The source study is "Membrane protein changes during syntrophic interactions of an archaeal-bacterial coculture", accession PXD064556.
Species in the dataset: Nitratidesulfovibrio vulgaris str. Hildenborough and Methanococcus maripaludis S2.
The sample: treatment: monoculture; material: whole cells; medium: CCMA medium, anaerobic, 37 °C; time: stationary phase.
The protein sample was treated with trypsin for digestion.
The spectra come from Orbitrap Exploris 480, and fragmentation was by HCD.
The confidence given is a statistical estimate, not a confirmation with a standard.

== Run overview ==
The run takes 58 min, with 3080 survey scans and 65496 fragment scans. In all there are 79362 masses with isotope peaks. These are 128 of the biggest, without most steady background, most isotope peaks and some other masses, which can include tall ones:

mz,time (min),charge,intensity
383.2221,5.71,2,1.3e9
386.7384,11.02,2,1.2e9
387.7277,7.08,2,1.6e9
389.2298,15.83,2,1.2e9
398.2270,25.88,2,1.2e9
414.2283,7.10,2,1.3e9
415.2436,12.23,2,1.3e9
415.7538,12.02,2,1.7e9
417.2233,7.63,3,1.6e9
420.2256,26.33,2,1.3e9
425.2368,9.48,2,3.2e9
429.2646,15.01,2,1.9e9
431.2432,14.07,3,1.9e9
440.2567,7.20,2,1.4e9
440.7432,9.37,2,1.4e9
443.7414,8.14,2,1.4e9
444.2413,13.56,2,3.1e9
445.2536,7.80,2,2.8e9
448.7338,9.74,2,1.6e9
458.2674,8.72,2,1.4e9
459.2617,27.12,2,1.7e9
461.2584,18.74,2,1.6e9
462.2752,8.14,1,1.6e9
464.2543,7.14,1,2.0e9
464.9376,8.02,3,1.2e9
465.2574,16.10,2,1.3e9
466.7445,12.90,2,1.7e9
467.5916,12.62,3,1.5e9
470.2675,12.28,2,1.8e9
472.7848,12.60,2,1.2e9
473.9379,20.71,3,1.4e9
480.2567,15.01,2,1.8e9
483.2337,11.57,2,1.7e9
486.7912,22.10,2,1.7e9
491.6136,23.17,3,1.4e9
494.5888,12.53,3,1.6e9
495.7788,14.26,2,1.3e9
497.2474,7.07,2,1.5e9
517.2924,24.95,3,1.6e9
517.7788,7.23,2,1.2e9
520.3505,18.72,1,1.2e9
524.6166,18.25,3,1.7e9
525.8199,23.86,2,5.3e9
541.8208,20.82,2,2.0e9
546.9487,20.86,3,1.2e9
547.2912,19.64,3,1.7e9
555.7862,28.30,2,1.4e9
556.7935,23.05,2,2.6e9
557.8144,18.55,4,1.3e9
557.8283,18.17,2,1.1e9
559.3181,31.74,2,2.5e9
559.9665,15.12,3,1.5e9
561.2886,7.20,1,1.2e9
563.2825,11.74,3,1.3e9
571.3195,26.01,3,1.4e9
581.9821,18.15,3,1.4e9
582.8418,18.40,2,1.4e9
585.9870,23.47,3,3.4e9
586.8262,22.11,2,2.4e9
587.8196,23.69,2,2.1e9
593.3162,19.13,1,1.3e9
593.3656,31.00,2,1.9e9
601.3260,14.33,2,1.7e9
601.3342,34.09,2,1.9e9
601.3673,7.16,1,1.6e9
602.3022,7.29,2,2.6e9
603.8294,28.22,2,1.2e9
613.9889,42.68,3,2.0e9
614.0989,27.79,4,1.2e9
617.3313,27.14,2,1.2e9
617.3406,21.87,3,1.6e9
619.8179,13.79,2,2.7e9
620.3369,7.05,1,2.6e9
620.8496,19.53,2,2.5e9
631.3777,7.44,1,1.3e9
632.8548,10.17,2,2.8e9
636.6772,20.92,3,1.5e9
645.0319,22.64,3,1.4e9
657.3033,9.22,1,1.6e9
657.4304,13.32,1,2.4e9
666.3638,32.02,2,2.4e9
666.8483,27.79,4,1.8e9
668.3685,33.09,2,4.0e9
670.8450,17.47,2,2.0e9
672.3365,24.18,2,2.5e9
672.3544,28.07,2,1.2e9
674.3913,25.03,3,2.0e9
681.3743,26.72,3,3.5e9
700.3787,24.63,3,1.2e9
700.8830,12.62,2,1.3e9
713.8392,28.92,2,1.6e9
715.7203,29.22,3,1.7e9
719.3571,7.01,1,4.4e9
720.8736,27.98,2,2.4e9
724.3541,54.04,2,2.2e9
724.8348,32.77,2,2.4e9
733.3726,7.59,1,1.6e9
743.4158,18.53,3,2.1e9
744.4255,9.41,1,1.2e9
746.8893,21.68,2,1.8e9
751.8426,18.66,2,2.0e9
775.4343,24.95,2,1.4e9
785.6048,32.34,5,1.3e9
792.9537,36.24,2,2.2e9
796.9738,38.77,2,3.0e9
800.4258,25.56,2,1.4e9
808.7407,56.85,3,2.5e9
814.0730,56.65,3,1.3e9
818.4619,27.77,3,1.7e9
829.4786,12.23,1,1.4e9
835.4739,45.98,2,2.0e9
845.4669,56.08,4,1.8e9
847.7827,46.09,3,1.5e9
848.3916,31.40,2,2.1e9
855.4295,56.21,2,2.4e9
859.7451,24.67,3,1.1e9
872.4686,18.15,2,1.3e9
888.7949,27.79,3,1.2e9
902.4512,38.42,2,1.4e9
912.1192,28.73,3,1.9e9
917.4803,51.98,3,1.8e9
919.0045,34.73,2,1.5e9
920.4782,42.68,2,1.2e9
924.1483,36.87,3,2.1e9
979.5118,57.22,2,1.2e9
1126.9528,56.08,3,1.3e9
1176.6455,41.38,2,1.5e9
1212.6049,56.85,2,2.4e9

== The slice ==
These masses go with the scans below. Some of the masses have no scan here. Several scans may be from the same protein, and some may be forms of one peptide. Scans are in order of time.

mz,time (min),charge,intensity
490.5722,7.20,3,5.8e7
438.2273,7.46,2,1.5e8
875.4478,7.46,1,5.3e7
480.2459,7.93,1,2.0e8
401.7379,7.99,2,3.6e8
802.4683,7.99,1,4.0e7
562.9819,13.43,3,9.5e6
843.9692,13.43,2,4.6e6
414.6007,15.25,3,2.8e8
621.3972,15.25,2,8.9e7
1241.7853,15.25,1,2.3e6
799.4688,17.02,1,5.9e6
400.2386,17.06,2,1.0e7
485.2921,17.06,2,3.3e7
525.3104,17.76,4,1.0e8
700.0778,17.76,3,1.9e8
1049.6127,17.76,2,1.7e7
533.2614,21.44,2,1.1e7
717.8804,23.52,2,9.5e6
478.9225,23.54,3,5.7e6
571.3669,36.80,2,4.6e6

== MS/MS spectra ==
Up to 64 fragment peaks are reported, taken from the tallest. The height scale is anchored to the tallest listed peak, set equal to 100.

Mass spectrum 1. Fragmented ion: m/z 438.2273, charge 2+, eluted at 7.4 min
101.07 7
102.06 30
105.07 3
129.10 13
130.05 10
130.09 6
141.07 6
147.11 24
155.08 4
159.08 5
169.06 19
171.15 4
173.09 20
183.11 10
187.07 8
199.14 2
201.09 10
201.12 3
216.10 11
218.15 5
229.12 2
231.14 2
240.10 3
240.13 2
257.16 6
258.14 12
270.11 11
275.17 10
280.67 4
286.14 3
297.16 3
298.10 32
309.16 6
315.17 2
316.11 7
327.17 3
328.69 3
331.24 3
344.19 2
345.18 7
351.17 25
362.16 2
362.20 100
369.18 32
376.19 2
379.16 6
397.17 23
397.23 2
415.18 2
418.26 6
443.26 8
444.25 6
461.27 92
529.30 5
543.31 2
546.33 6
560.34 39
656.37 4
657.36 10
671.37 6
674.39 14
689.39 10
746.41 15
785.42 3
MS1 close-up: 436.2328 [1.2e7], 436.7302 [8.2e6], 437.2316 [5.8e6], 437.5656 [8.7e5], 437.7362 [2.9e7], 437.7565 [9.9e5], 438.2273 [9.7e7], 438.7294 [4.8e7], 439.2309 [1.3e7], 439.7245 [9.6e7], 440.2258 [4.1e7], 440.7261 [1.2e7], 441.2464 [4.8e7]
Top hit: EGEVVSQK (high, 99%)
Fragment ions:
ion	m/z
y3	362.20
y4	461.27
y5	560.34
b3-H2O	298.10
a1	102.06
y1	147.11
b4-H2O	397.17
b2-H2O	169.06
y7	746.41
y1-H2O	129.10
y2-NH3	258.14
int. SQ	216.10
y6	689.39
y2	275.17
b2	187.07
y4-H2O	443.26
Q immonium	101.07
y3-NH3	345.18
b3	316.11
y6-H2O	671.37
y1-NH3	130.09
y2-H2O	257.16
a2	159.08
y5++	280.67
int. VV-CO	171.15
int. VSQ-H2O	297.16
int. GEV	286.14
int. EV-CO	201.12
b4	415.18
int. VV	199.14
int. VSQ	315.17
int. EV	229.12
y4++	231.14
y5-NH3	543.31
y3-H2O	344.19

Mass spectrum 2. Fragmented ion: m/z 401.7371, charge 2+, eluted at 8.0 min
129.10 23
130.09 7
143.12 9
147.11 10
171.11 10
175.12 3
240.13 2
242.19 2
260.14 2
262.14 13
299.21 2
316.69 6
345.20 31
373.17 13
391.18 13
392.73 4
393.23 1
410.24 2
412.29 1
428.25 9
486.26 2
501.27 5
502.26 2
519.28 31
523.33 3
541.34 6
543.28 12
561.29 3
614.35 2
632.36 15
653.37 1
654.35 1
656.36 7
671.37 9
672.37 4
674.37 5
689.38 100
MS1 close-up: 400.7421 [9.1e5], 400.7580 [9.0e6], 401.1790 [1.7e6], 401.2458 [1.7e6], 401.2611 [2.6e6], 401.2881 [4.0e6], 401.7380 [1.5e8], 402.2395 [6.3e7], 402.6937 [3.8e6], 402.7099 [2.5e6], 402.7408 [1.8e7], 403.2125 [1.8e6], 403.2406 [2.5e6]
Top hit: IGIKEDK (high, 99%)
Fragment ions:
ion	m/z
y6	689.38
y4	519.28
y6++	345.20
y1-H2O	129.10
y5	632.36
y2	262.14
y3	391.18
y3-H2O	373.17
y1	147.11
b2	171.11
y6-H2O	671.37
a2	143.12
int. GIKE	428.25
b6	656.36
y1-NH3	130.09
y5++	316.69
b5	541.34
y4-H2O	501.27
parent-H2O++	392.73
b5-H2O	523.33
int. GIK	299.21
y5-H2O	614.35
int. IKED	486.26
int. IK	242.19
y4++	260.14
parent-NH3++	393.23
b4	412.29

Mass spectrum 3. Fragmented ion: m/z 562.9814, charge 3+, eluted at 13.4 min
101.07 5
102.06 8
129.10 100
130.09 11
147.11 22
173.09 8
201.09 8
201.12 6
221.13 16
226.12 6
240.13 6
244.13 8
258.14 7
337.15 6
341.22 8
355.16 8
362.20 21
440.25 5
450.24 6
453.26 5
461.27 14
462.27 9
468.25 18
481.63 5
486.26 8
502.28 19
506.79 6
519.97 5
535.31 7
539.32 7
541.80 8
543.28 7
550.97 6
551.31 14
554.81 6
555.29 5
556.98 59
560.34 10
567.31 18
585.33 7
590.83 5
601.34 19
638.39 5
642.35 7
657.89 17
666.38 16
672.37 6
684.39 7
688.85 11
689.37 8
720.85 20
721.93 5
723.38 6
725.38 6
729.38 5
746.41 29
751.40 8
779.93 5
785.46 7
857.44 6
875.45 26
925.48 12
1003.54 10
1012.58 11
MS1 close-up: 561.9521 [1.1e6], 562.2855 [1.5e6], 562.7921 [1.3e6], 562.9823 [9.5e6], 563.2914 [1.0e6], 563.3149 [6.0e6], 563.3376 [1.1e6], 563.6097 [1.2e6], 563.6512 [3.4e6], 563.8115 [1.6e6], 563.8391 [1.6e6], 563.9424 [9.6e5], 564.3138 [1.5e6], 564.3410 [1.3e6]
Against scan 1, the neutral mass is about 811.48 Da heavier. The peaks in common include scan 1's y1, y3, y4, y5 and y7.
Top hit: EDKIVVKEGEVVSQK (high, 99%)
Fragment ions:
ion	m/z
y1-H2O	129.10
parent-H2O+++	556.98
y7	746.41
y8	875.45
y1	147.11
y3	362.20
y11++	601.34
y9++	502.28
b4-H2O	468.25
b5-H2O	567.31
y12++	657.89
b6-H2O	666.38
y4	461.27
y1-NH3	130.09
y5	560.34
y9	1003.54
b8-H2O++	462.27
b4	486.26
int. DK	244.13
a1	102.06
y3-NH3++	173.09
b3-H2O	355.16
b5	585.33
y2-NH3	258.14
b6	684.39
y8-H2O	857.44
y13++	721.93
b10-H2O++	555.29
Q immonium	101.07
y7-NH3	729.38
y13+++	481.63
y14+++	519.97

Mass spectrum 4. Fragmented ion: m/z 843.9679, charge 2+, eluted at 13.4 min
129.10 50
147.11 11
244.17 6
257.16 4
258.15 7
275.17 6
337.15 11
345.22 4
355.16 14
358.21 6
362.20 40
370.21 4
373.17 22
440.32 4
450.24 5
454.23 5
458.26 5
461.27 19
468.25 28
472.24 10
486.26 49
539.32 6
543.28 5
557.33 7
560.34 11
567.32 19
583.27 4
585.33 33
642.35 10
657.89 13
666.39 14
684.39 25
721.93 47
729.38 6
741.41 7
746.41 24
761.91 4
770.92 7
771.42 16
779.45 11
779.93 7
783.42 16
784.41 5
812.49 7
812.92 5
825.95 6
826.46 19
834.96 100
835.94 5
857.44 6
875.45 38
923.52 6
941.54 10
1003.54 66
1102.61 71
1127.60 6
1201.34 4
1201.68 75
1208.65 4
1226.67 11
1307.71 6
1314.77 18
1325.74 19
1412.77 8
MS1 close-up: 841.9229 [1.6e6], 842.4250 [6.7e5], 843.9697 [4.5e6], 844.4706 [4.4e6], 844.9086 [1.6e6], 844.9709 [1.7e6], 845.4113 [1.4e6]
Same neutral mass as scan 3, at another charge and at about the same time. Shared peaks include that scan's y3, y4, y5, y7, y8, y9, y12++ and y13++.
Top hit: EDKIVVKEGEVVSQK (high, 99%)
Fragment ions:
ion	m/z
parent-H2O++	834.96
y11	1201.68
y10	1102.61
y9	1003.54
y1-H2O	129.10
b4	486.26
y13++	721.93
y3	362.20
y8	875.45
b5	585.33
b4-H2O	468.25
b6	684.39
y7	746.41
b3	373.17
y4	461.27
b5-H2O	567.32
b12	1325.74
y12	1314.77
b3-H2O	355.16
b6-H2O	666.39
y12++	657.89
y1	147.11
b11	1226.67
y5	560.34
y14++	779.45
b8	941.54
b13	1412.77
a5	557.33
b7	812.49
y2-NH3	258.15
b14++	770.92
y2	275.17
y8-H2O	857.44
b10	1127.60
y7-NH3	729.38
b8-H2O	923.52
b12-H2O	1307.71
a4	458.26
b11-H2O	1208.65
int. KIVV	440.32
y2-H2O	257.16
b14-H2O++	761.91

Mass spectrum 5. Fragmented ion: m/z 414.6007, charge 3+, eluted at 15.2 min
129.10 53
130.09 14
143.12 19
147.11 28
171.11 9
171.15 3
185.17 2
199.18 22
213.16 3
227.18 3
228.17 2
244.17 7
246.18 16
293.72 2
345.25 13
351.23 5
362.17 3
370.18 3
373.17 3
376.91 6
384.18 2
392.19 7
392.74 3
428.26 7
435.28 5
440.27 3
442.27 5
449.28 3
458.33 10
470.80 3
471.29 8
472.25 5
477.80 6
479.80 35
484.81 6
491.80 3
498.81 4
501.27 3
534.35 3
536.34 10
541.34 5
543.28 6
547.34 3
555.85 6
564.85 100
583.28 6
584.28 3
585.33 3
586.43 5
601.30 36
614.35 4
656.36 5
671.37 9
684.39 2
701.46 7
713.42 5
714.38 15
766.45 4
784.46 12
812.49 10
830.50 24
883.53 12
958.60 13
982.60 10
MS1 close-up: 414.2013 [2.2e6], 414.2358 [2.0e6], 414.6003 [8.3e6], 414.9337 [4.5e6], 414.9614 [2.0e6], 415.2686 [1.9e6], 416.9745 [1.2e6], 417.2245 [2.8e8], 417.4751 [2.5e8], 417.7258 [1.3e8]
Compared with scan 2, this peptide measures about 439.32 Da heavier. The peaks in common include that scan's b2, b5, b6 and y1. Shifted by that mass, divided by the ion's charge: scan 2's y2 to 701.46 (y6 here), y3 to 830.50 (y7 here), y4 to 958.60 (y8 here), y4++ to 479.80 (y8++ here), y5++ to 536.34 (y9++ here).
Top hit: IGIKEDKIVVK (high, 99%)
Fragment ions:
ion	m/z
y10++	564.85
y1-H2O	129.10
y8++	479.80
y1	147.11
y7	830.50
a2	143.12
y2	246.18
y1-NH3	130.09
y8	958.60
y3	345.25
b7	784.46
y7-H2O	812.49
y9++	536.34
y4	458.33
b2	171.11
y8-NH3++	471.29
y6	701.46
y10-H2O++	555.85
y10+++	376.91
y6++	351.23
y5	586.43
b6	656.36
b5	541.34
b9++	498.81
b7-H2O	766.45
b8++	449.28
y8-H2O++	470.80
int. KEDK	501.27
b8-H2O++	440.27
int. IV	213.16
int. KED	373.17
y2-H2O	228.17
int. IV-CO	185.17
y5++	293.72

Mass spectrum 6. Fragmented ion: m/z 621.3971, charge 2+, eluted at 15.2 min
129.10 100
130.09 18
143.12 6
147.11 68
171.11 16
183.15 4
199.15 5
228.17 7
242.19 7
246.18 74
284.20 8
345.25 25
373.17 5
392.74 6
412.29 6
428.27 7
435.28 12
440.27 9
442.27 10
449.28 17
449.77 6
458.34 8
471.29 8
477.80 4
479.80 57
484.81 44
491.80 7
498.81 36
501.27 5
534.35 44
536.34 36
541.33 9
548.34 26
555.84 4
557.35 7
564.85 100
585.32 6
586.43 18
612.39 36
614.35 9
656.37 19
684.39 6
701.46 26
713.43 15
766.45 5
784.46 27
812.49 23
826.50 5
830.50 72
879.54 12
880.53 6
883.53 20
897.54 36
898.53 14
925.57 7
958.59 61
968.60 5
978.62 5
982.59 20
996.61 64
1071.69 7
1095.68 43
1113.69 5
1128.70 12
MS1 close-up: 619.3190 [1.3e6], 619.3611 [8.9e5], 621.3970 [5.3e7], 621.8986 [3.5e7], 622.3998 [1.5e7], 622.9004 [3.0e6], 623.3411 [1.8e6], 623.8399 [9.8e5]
Same neutral mass as scan 5, at another charge and at about the same time. Recurring here: that scan's y4, y5, y6, y7, y8, y8++, y9++ and y10++.
Top hit: IGIKEDKIVVK (high, 99%)
Fragment ions:
ion	m/z
y1-H2O	129.10
y10++	564.85
y2	246.18
y7	830.50
y1	147.11
b9	996.61
y8	958.59
y8++	479.80
b10	1095.68
b8	897.54
parent-H2O++	612.39
b9++	498.81
y9++	536.34
b7	784.46
b10++	548.34
y6	701.46
y3	345.25
y7-H2O	812.49
b6	656.37
y5	586.43
y1-NH3	130.09
b8++	449.28
b2	171.11
b8-H2O	879.54
y10	1128.70
b5	541.33
b8-H2O++	440.27
b3	284.20
y4	458.34
y8-NH3++	471.29
y9	1071.69
y2-H2O	228.17
int. IK	242.19
b4	412.29
b7++	392.74
a2	143.12
b7-H2O	766.45
int. VV	199.15
int. KEDK	501.27
int. KED	373.17
y10-H2O++	555.84

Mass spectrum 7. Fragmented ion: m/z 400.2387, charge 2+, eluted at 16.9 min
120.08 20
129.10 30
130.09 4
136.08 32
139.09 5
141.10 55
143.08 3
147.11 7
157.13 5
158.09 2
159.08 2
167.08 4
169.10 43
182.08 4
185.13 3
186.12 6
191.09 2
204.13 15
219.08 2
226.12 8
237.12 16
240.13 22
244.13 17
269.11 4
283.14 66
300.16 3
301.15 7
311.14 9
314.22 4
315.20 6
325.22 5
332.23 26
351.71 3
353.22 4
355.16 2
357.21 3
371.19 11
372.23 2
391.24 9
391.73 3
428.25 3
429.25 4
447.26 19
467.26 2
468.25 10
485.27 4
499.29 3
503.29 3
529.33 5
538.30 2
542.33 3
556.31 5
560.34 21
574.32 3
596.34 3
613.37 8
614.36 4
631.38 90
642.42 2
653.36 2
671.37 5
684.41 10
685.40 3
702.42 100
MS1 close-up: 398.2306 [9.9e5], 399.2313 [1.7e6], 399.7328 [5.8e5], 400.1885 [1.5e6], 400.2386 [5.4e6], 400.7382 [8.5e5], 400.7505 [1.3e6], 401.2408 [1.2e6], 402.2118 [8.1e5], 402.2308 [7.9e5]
Top hit: PAAIDKGK (high, 99%)
Fragment ions:
ion	m/z
y7	702.42
y6	631.38
a2	141.10
b2	169.10
y1-H2O	129.10
y3	332.23
b3	240.13
y5	560.34
y4	447.26
int. DK	244.13
y2	204.13
int. AAID	371.19
b5	468.25
y7-H2O	684.41
parent-H2O++	391.24
y6-H2O	613.37
y1	147.11
int. DKG	301.15
y2-H2O	186.12
y3-NH3	315.20
a4	325.22
int. AI-CO	157.13
y1-NH3	130.09
y3-H2O	314.22
y4-H2O	429.25
b4	353.22
int. AI	185.13
y7++	351.71
y7-NH3	685.40
int. IDK	357.21
y5-H2O	542.33
int. AIDK	428.25
int. AA	143.08
b6	596.34
int. AID	300.16
b7	653.36

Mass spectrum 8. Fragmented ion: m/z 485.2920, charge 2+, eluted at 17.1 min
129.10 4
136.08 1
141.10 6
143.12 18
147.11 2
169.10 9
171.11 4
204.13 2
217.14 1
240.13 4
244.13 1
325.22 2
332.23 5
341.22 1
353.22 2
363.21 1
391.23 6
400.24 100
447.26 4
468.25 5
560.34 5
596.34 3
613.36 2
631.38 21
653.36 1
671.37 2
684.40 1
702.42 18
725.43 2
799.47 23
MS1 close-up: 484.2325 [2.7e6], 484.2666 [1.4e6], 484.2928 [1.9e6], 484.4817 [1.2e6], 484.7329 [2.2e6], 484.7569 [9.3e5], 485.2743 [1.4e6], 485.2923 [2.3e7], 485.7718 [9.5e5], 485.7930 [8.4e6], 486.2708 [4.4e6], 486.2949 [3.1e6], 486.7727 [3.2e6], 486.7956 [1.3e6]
Compared with scan 7, the neutral mass is about 170.11 Da heavier. The two peak together, so the shorter may have broken off the longer in the ion source. The peaks in common include scan 7's y1, y2, y3, y4, y5, y6 and y7.
Top hit: GIPAAIDKGK (high, 99%)
Fragment ions:
ion	m/z
y8++	400.24
y8	799.47
y6	631.38
y7	702.42
a2	143.12
int. PA	169.10
y8-H2O++	391.23
int. PA-CO	141.10
int. PAAID	468.25
y5	560.34
y3	332.23
int. PAA	240.13
y1-H2O	129.10
b2	171.11
y4	447.26
int. PAAIDK	596.34
y1	147.11
int. IPAA	353.22
y2	204.13
y6-H2O	613.36
int. DK	244.13
y7-H2O	684.40

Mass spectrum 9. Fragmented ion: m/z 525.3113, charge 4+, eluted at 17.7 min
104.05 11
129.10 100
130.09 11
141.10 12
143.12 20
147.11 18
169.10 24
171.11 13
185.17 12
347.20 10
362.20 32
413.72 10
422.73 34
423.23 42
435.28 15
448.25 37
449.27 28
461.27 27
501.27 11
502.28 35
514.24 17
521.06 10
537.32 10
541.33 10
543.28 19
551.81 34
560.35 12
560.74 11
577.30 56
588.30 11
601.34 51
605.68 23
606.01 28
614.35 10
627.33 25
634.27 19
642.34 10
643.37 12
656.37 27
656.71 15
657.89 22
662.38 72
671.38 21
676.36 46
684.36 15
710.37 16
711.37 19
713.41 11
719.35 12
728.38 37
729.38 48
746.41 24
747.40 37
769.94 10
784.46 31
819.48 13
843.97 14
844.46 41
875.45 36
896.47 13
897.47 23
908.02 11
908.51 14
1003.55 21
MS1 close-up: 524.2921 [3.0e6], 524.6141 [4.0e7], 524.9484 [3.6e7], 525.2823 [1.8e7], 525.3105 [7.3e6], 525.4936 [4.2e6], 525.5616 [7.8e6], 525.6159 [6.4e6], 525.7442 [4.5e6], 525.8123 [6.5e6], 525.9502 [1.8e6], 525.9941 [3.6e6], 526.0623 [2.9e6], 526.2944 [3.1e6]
Against scan 3, the neutral mass is about 411.29 Da heavier. Recurring here: scan 3's y3, y4, y7, y8, y9, y9++, y11++ and y12++.
Top hit: IGIKEDKIVVKEGEVVSQK (high, 99%)
Fragment ions:
ion	m/z
y1-H2O	129.10
y18+++	662.38
y11++	601.34
y7-NH3	729.38
y8	875.45
y9++	502.28
y10++	551.81
y3	362.20
b7	784.46
y16+++ 13C	606.01
b6	656.37
y4	461.27
y7	746.41
y16+++	605.68
y12++	657.89
y9	1003.55
y6-H2O	671.38
a2	143.12
y1	147.11
y15++	843.97
y16++ 13C	908.51
b2	171.11
b15++	819.48
y17+++	643.37
int. KEDK	501.27
y1-NH3	130.09
y16++	908.02
b14++	769.94
parent-NH3++++	521.06
b5	541.33

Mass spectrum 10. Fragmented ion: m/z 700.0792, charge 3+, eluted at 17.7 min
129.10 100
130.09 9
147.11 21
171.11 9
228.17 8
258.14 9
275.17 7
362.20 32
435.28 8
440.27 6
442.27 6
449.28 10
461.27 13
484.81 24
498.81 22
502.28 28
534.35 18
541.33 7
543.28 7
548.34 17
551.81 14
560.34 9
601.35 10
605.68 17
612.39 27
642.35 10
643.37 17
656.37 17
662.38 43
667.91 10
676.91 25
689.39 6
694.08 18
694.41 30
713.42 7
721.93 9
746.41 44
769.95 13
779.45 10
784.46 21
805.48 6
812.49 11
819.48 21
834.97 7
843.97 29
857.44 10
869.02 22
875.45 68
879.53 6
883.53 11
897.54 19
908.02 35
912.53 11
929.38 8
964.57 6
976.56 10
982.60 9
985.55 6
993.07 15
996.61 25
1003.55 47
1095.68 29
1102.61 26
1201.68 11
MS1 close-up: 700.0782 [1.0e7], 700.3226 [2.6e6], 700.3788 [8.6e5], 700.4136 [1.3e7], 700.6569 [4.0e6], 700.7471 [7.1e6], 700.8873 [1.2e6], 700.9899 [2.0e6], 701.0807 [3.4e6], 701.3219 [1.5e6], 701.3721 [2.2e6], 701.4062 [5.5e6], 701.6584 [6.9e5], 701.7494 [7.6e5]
The same neutral mass as scan 9, at another charge and at about the same time. Recurring here: that scan's y9++, y10++, y11++, y15++, y16++, y16+++, y17+++ and y18+++.
Top hit: IGIKEDKIVVKEGEVVSQK (high, 99%)
Fragment ions:
ion	m/z
y1-H2O	129.10
y8	875.45
y9	1003.55
y7	746.41
y18+++	662.38
y16++	908.02
y3	362.20
parent-NH3+++	694.41
y15++	843.97
b10	1095.68
y9++	502.28
b11++	612.39
y10	1102.61
b12++	676.91
b9	996.61
b9++	498.81
b16++	869.02
y1	147.11
b7	784.46
b15++	819.48
b8	897.54
parent-H2O+++	694.08
y16+++	605.68
b6	656.37
b10++	548.34
y17+++	643.37
y18++	993.07
y10++	551.81
b14++	769.95
y4	461.27
b17++	912.53
y11	1201.68
y8-H2O	857.44
y14++	779.45
b12-H2O++	667.91
b8++	449.28
y11++	601.35
b18++	976.56
y2-NH3	258.14
y13++	721.93
y1-NH3	130.09
y5	560.34
b2	171.11
int. VK	228.17
y13-NH3++	713.42
y2	275.17
b5	541.33
y15-H2O++	834.97
b8-H2O	879.53
b8-H2O++	440.27
y6	689.39
y17++	964.57

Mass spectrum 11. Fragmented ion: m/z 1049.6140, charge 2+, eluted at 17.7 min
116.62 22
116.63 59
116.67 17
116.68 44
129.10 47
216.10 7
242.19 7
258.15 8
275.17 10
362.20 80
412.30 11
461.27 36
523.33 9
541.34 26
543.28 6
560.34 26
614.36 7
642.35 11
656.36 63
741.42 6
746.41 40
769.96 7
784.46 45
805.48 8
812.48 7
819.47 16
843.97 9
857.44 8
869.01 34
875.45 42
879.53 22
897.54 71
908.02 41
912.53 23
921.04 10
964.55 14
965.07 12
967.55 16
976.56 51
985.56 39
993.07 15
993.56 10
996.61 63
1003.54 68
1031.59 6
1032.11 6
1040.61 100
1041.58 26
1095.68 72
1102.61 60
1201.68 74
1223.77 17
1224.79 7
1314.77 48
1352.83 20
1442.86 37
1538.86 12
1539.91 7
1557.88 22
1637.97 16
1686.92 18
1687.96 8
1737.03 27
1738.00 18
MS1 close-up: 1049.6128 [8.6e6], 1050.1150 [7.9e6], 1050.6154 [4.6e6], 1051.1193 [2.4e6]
The same neutral mass as scan 10, in a different charge state and at about the same time. Recurring here: that scan's y8, y9, y10, y11, y15++, y16++, y17++ and y18++.
Top hit: IGIKEDKIVVKEGEVVSQK (high, 99%)
Fragment ions:
ion	m/z
parent-H2O++	1040.61
y3	362.20
y11	1201.68
b10	1095.68
b8	897.54
y9	1003.54
b9	996.61
b6	656.36
y10	1102.61
b18++	976.56
y12	1314.77
y1-H2O	129.10
b7	784.46
y8	875.45
y16++	908.02
y7	746.41
y13	1442.86
y4	461.27
b16++	869.01
b16	1737.03
b5	541.34
y5	560.34
b17++	912.53
b8-H2O	879.53
y14	1557.88
b12	1352.83
y15	1686.92
b11	1223.77
b18-H2O++	967.55
b15++	819.47
b15	1637.97
y18++	993.07
y17++	964.55
b4	412.30
y2	275.17
y15++	843.97
b5-H2O	523.33
y8-H2O	857.44
y2-NH3	258.15
int. IK	242.19
int. SQ	216.10

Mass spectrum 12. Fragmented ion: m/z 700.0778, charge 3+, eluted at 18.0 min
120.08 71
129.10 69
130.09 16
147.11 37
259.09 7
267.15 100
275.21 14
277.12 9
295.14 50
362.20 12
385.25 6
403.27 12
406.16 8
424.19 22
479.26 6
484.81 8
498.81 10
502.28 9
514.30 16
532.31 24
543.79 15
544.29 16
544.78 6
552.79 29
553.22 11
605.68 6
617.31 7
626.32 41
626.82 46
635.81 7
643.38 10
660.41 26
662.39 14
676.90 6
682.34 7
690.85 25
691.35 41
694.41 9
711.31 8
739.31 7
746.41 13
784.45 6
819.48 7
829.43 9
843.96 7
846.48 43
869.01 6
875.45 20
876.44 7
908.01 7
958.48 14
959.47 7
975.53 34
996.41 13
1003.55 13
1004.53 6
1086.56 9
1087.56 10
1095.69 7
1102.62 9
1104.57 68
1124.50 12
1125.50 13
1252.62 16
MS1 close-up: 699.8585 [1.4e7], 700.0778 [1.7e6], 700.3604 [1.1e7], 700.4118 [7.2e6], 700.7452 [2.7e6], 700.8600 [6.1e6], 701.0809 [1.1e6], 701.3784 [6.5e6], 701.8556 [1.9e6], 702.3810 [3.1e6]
Same neutral mass as scan 11, in a different charge state and at about the same time. The peaks in common include scan 11's b16++, y3, y7, y8, y9, y10, y15++ and y16++.
Top hit: IGIKEDKIVVKEGEVVSQK (high, 99%)
Fragment ions:
ion	m/z
y1-H2O	129.10
y1	147.11
y8	875.45
y1-NH3	130.09
y18+++	662.39
y7	746.41
y9	1003.55
y3	362.20
y17+++	643.38
b9++	498.81
y9++	502.28
y10	1102.62
b10	1095.69
b15++	819.48
y16++	908.01
y15++	843.96
b12++	676.90
b16++	869.01
b7	784.45
y16+++	605.68
Probable second peptide in the scan: FFEEWKEQKK (2+), giving y2 275.21, b2 295.14, y3 403.27, b3 424.19, y4 532.31, y5 660.41, b5 739.31, y6 846.48, y7 975.53, y8 1104.57, b8 1124.50

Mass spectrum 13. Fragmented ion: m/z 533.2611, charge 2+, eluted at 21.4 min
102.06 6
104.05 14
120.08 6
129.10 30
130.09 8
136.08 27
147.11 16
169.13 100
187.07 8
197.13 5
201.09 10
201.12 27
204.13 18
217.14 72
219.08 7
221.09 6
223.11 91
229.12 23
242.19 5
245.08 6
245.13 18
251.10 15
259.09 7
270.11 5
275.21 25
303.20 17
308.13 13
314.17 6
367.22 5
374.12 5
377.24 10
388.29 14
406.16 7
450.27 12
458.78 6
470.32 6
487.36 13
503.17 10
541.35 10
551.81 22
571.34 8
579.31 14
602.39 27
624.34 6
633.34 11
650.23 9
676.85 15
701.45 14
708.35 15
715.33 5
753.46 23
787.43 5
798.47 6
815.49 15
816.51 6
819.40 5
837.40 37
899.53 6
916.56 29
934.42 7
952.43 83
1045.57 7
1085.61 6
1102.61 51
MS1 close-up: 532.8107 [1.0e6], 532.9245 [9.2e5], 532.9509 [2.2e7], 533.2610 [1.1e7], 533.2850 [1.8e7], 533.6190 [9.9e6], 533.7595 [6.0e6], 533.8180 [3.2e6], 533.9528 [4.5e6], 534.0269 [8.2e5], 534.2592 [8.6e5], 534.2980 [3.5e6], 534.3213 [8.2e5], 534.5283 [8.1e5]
Top hit: IDEEEFVGK (high, 99%)
Fragment ions:
ion	m/z
y8	952.43
y7	837.40
y1-H2O	129.10
a2	201.12
b2	229.12
y2	204.13
y3	303.20
y1	147.11
y6	708.35
y5	579.31
y4	450.27
int. DEEE	503.17
y1-NH3	130.09
int. EEF	406.16
y8-H2O	934.42
F immonium	120.08
E immonium	102.06
y7-H2O	819.40
int. DEE	374.12
Probable second peptide in the scan: LMSYGETNVDVIKK (3+), giving b2 245.13, y2 275.21, y3 388.29, y4 487.36, y5 602.39, y6 701.45, y10 1102.61

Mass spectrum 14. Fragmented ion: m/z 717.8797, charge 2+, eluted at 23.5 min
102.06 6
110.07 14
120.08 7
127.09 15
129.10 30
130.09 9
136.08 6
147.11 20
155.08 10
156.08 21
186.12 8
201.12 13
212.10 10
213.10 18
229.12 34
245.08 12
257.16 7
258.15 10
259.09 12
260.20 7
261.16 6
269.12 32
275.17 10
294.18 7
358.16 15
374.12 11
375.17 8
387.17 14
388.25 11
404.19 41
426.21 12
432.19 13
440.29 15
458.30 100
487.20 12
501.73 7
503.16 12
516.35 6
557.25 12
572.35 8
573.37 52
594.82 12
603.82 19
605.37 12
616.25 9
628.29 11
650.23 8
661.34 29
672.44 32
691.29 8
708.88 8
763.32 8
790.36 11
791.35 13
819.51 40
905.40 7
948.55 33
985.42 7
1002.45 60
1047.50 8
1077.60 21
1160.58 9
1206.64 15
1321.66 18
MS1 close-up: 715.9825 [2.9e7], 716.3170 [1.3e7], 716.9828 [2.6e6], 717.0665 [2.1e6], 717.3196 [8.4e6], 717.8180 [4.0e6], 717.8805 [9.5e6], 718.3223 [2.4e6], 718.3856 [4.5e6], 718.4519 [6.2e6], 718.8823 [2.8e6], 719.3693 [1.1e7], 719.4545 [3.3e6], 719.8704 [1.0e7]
Against scan 13, the neutral mass is about 369.24 Da heavier. Recurring here: that scan's b2 and y1. Moved by the same mass: that scan's y2 to 573.37 (y5 here), y3 to 672.44 (y6 here), y4 to 819.51 (y7 here), y5 to 948.55 (y8 here), y6 to 1077.60 (y9 here).
Top hit: IDEEEFVGKIQK (high, 99%)
Fragment ions:
ion	m/z
y5	573.37
y7	819.51
b2	229.12
y8	948.55
y6	672.44
y1-H2O	129.10
y11++	661.34
y9	1077.60
y1	147.11
y10++	603.82
y11	1321.66
b3	358.16
y10	1206.64
a2	201.12
y10-H2O++	594.82
b4	487.20
int. DEEE	503.16
int. DE	245.08
int. EE	259.09
int. DEE	374.12
y3	388.25
y2	275.17
y2-NH3	258.15
y1-NH3	130.09
b5	616.25
b10	1160.58
int. GK	186.12
b9	1047.50
b6	763.32
F immonium	120.08
y2-H2O	257.16
E immonium	102.06
y4	516.35

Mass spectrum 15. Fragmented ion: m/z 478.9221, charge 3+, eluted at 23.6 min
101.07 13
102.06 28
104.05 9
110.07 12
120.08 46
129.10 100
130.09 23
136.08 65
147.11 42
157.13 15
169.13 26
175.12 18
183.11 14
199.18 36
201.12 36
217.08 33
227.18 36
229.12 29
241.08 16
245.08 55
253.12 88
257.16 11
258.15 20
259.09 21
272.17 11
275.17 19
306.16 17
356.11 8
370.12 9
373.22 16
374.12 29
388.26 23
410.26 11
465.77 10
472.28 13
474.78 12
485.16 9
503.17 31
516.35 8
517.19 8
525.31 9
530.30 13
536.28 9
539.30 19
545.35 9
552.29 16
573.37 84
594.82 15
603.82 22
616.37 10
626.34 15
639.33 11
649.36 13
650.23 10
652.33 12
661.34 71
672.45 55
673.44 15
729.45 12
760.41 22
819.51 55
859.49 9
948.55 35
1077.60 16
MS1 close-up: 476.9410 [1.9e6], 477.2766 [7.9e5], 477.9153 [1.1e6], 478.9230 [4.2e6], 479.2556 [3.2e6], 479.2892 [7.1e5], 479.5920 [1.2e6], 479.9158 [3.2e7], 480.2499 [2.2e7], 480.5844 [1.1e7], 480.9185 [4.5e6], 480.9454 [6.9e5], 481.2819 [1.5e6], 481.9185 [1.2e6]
Same neutral mass as scan 14, at another charge and at about the same time. Shared peaks include that scan's y4, y5, y6, y7, y8, y9, y10++ and y11++.
Top hit: IDEEEFVGKIQK (high, 99%)
Fragment ions:
ion	m/z
y1-H2O	129.10
y5	573.37
y11++	661.34
y7	819.51
int. DE	245.08
y6	672.45
F immonium	120.08
y1	147.11
a2	201.12
y8	948.55
int. DE-CO	217.08
int. DEEE	503.17
b2	229.12
int. DEE	374.12
E immonium	102.06
y3	388.26
y1-NH3	130.09
y10++	603.82
int. EE	259.09
y2-NH3	258.15
y9++	539.30
y2	275.17
y9	1077.60
int. EE-H2O	241.08
y10-H2O++	594.82
y9-H2O++	530.30
Q immonium	101.07
y8++	474.78
y11-H2O++	652.33
y2-H2O	257.16
y7++	410.26
y8-H2O++	465.77
int. DEE-H2O	356.11
y4	516.35

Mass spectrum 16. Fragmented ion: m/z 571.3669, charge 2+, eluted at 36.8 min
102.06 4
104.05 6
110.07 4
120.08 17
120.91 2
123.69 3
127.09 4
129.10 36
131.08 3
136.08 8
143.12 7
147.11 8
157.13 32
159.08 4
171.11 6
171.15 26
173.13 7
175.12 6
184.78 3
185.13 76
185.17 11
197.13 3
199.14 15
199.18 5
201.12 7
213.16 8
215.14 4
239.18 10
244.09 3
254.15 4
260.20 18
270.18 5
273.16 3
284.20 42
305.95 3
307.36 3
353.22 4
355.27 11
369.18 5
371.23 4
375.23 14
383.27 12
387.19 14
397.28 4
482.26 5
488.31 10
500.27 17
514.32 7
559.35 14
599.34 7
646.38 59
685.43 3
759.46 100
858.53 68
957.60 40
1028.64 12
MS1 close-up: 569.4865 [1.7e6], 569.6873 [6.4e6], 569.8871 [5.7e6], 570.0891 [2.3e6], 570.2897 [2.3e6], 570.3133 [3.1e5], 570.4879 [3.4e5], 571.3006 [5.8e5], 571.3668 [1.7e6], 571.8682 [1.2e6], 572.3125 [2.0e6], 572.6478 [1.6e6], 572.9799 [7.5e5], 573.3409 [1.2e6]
Top hit: LAVVLSALDIK (high, 99%)
Fragment ions:
ion	m/z
y7	759.46
b2	185.13
y8	858.53
y6	646.38
b3	284.20
y9	957.60
y1-H2O	129.10
a2	157.13
int. VV-CO	171.15
y2	260.20
int. VV	199.14
y3	375.23
y5	559.35
int. SALD	387.19
y10	1028.64
b4	383.27
a4	355.27
int. VL-CO	185.17
y4	488.31
y1	147.11
int. VL	213.16
int. AV-CO	143.12
int. LS-CO	173.13
int. LS	201.12
int. AV	171.11
int. AVV	270.18
y7-H2O++	371.23
int. SA	159.08
int. SA-CO	131.08

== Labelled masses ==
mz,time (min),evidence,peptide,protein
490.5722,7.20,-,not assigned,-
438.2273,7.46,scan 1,EGEVVSQK,rpl10
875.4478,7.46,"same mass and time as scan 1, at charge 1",EGEVVSQK,rpl10
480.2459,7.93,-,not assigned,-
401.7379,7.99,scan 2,IGIKEDK,rpl10
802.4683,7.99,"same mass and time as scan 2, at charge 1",IGIKEDK,rpl10
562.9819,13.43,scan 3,EDKIVVKEGEVVSQK,rpl10
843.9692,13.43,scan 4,EDKIVVKEGEVVSQK,rpl10
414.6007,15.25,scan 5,IGIKEDKIVVK,rpl10
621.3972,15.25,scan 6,IGIKEDKIVVK,rpl10
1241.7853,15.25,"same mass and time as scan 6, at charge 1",IGIKEDKIVVK,rpl10
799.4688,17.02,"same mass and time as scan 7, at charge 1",PAAIDKGK,rpl10
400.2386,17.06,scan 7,PAAIDKGK,rpl10
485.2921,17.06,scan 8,GIPAAIDKGK,rpl10
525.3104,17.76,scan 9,IGIKEDKIVVKEGEVVSQK,rpl10
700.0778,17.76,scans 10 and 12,IGIKEDKIVVKEGEVVSQK,rpl10
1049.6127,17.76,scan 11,IGIKEDKIVVKEGEVVSQK,rpl10
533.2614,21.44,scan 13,IDEEEFVGK,rpl10
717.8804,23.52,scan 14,IDEEEFVGKIQK,rpl10
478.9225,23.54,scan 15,IDEEEFVGKIQK,rpl10
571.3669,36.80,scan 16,LAVVLSALDIK,rpl10

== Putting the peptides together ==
- Scans 1, 2, 3, 4, 5, 6, 7, 8, 9, 10, 11, 12, 13, 14, 15 and 16: 10 peptides of Large ribosomal subunit protein uL10 (rpl10, Q6M0L1). These scans cover residues 149-188 and 213-224 of its 335 residues.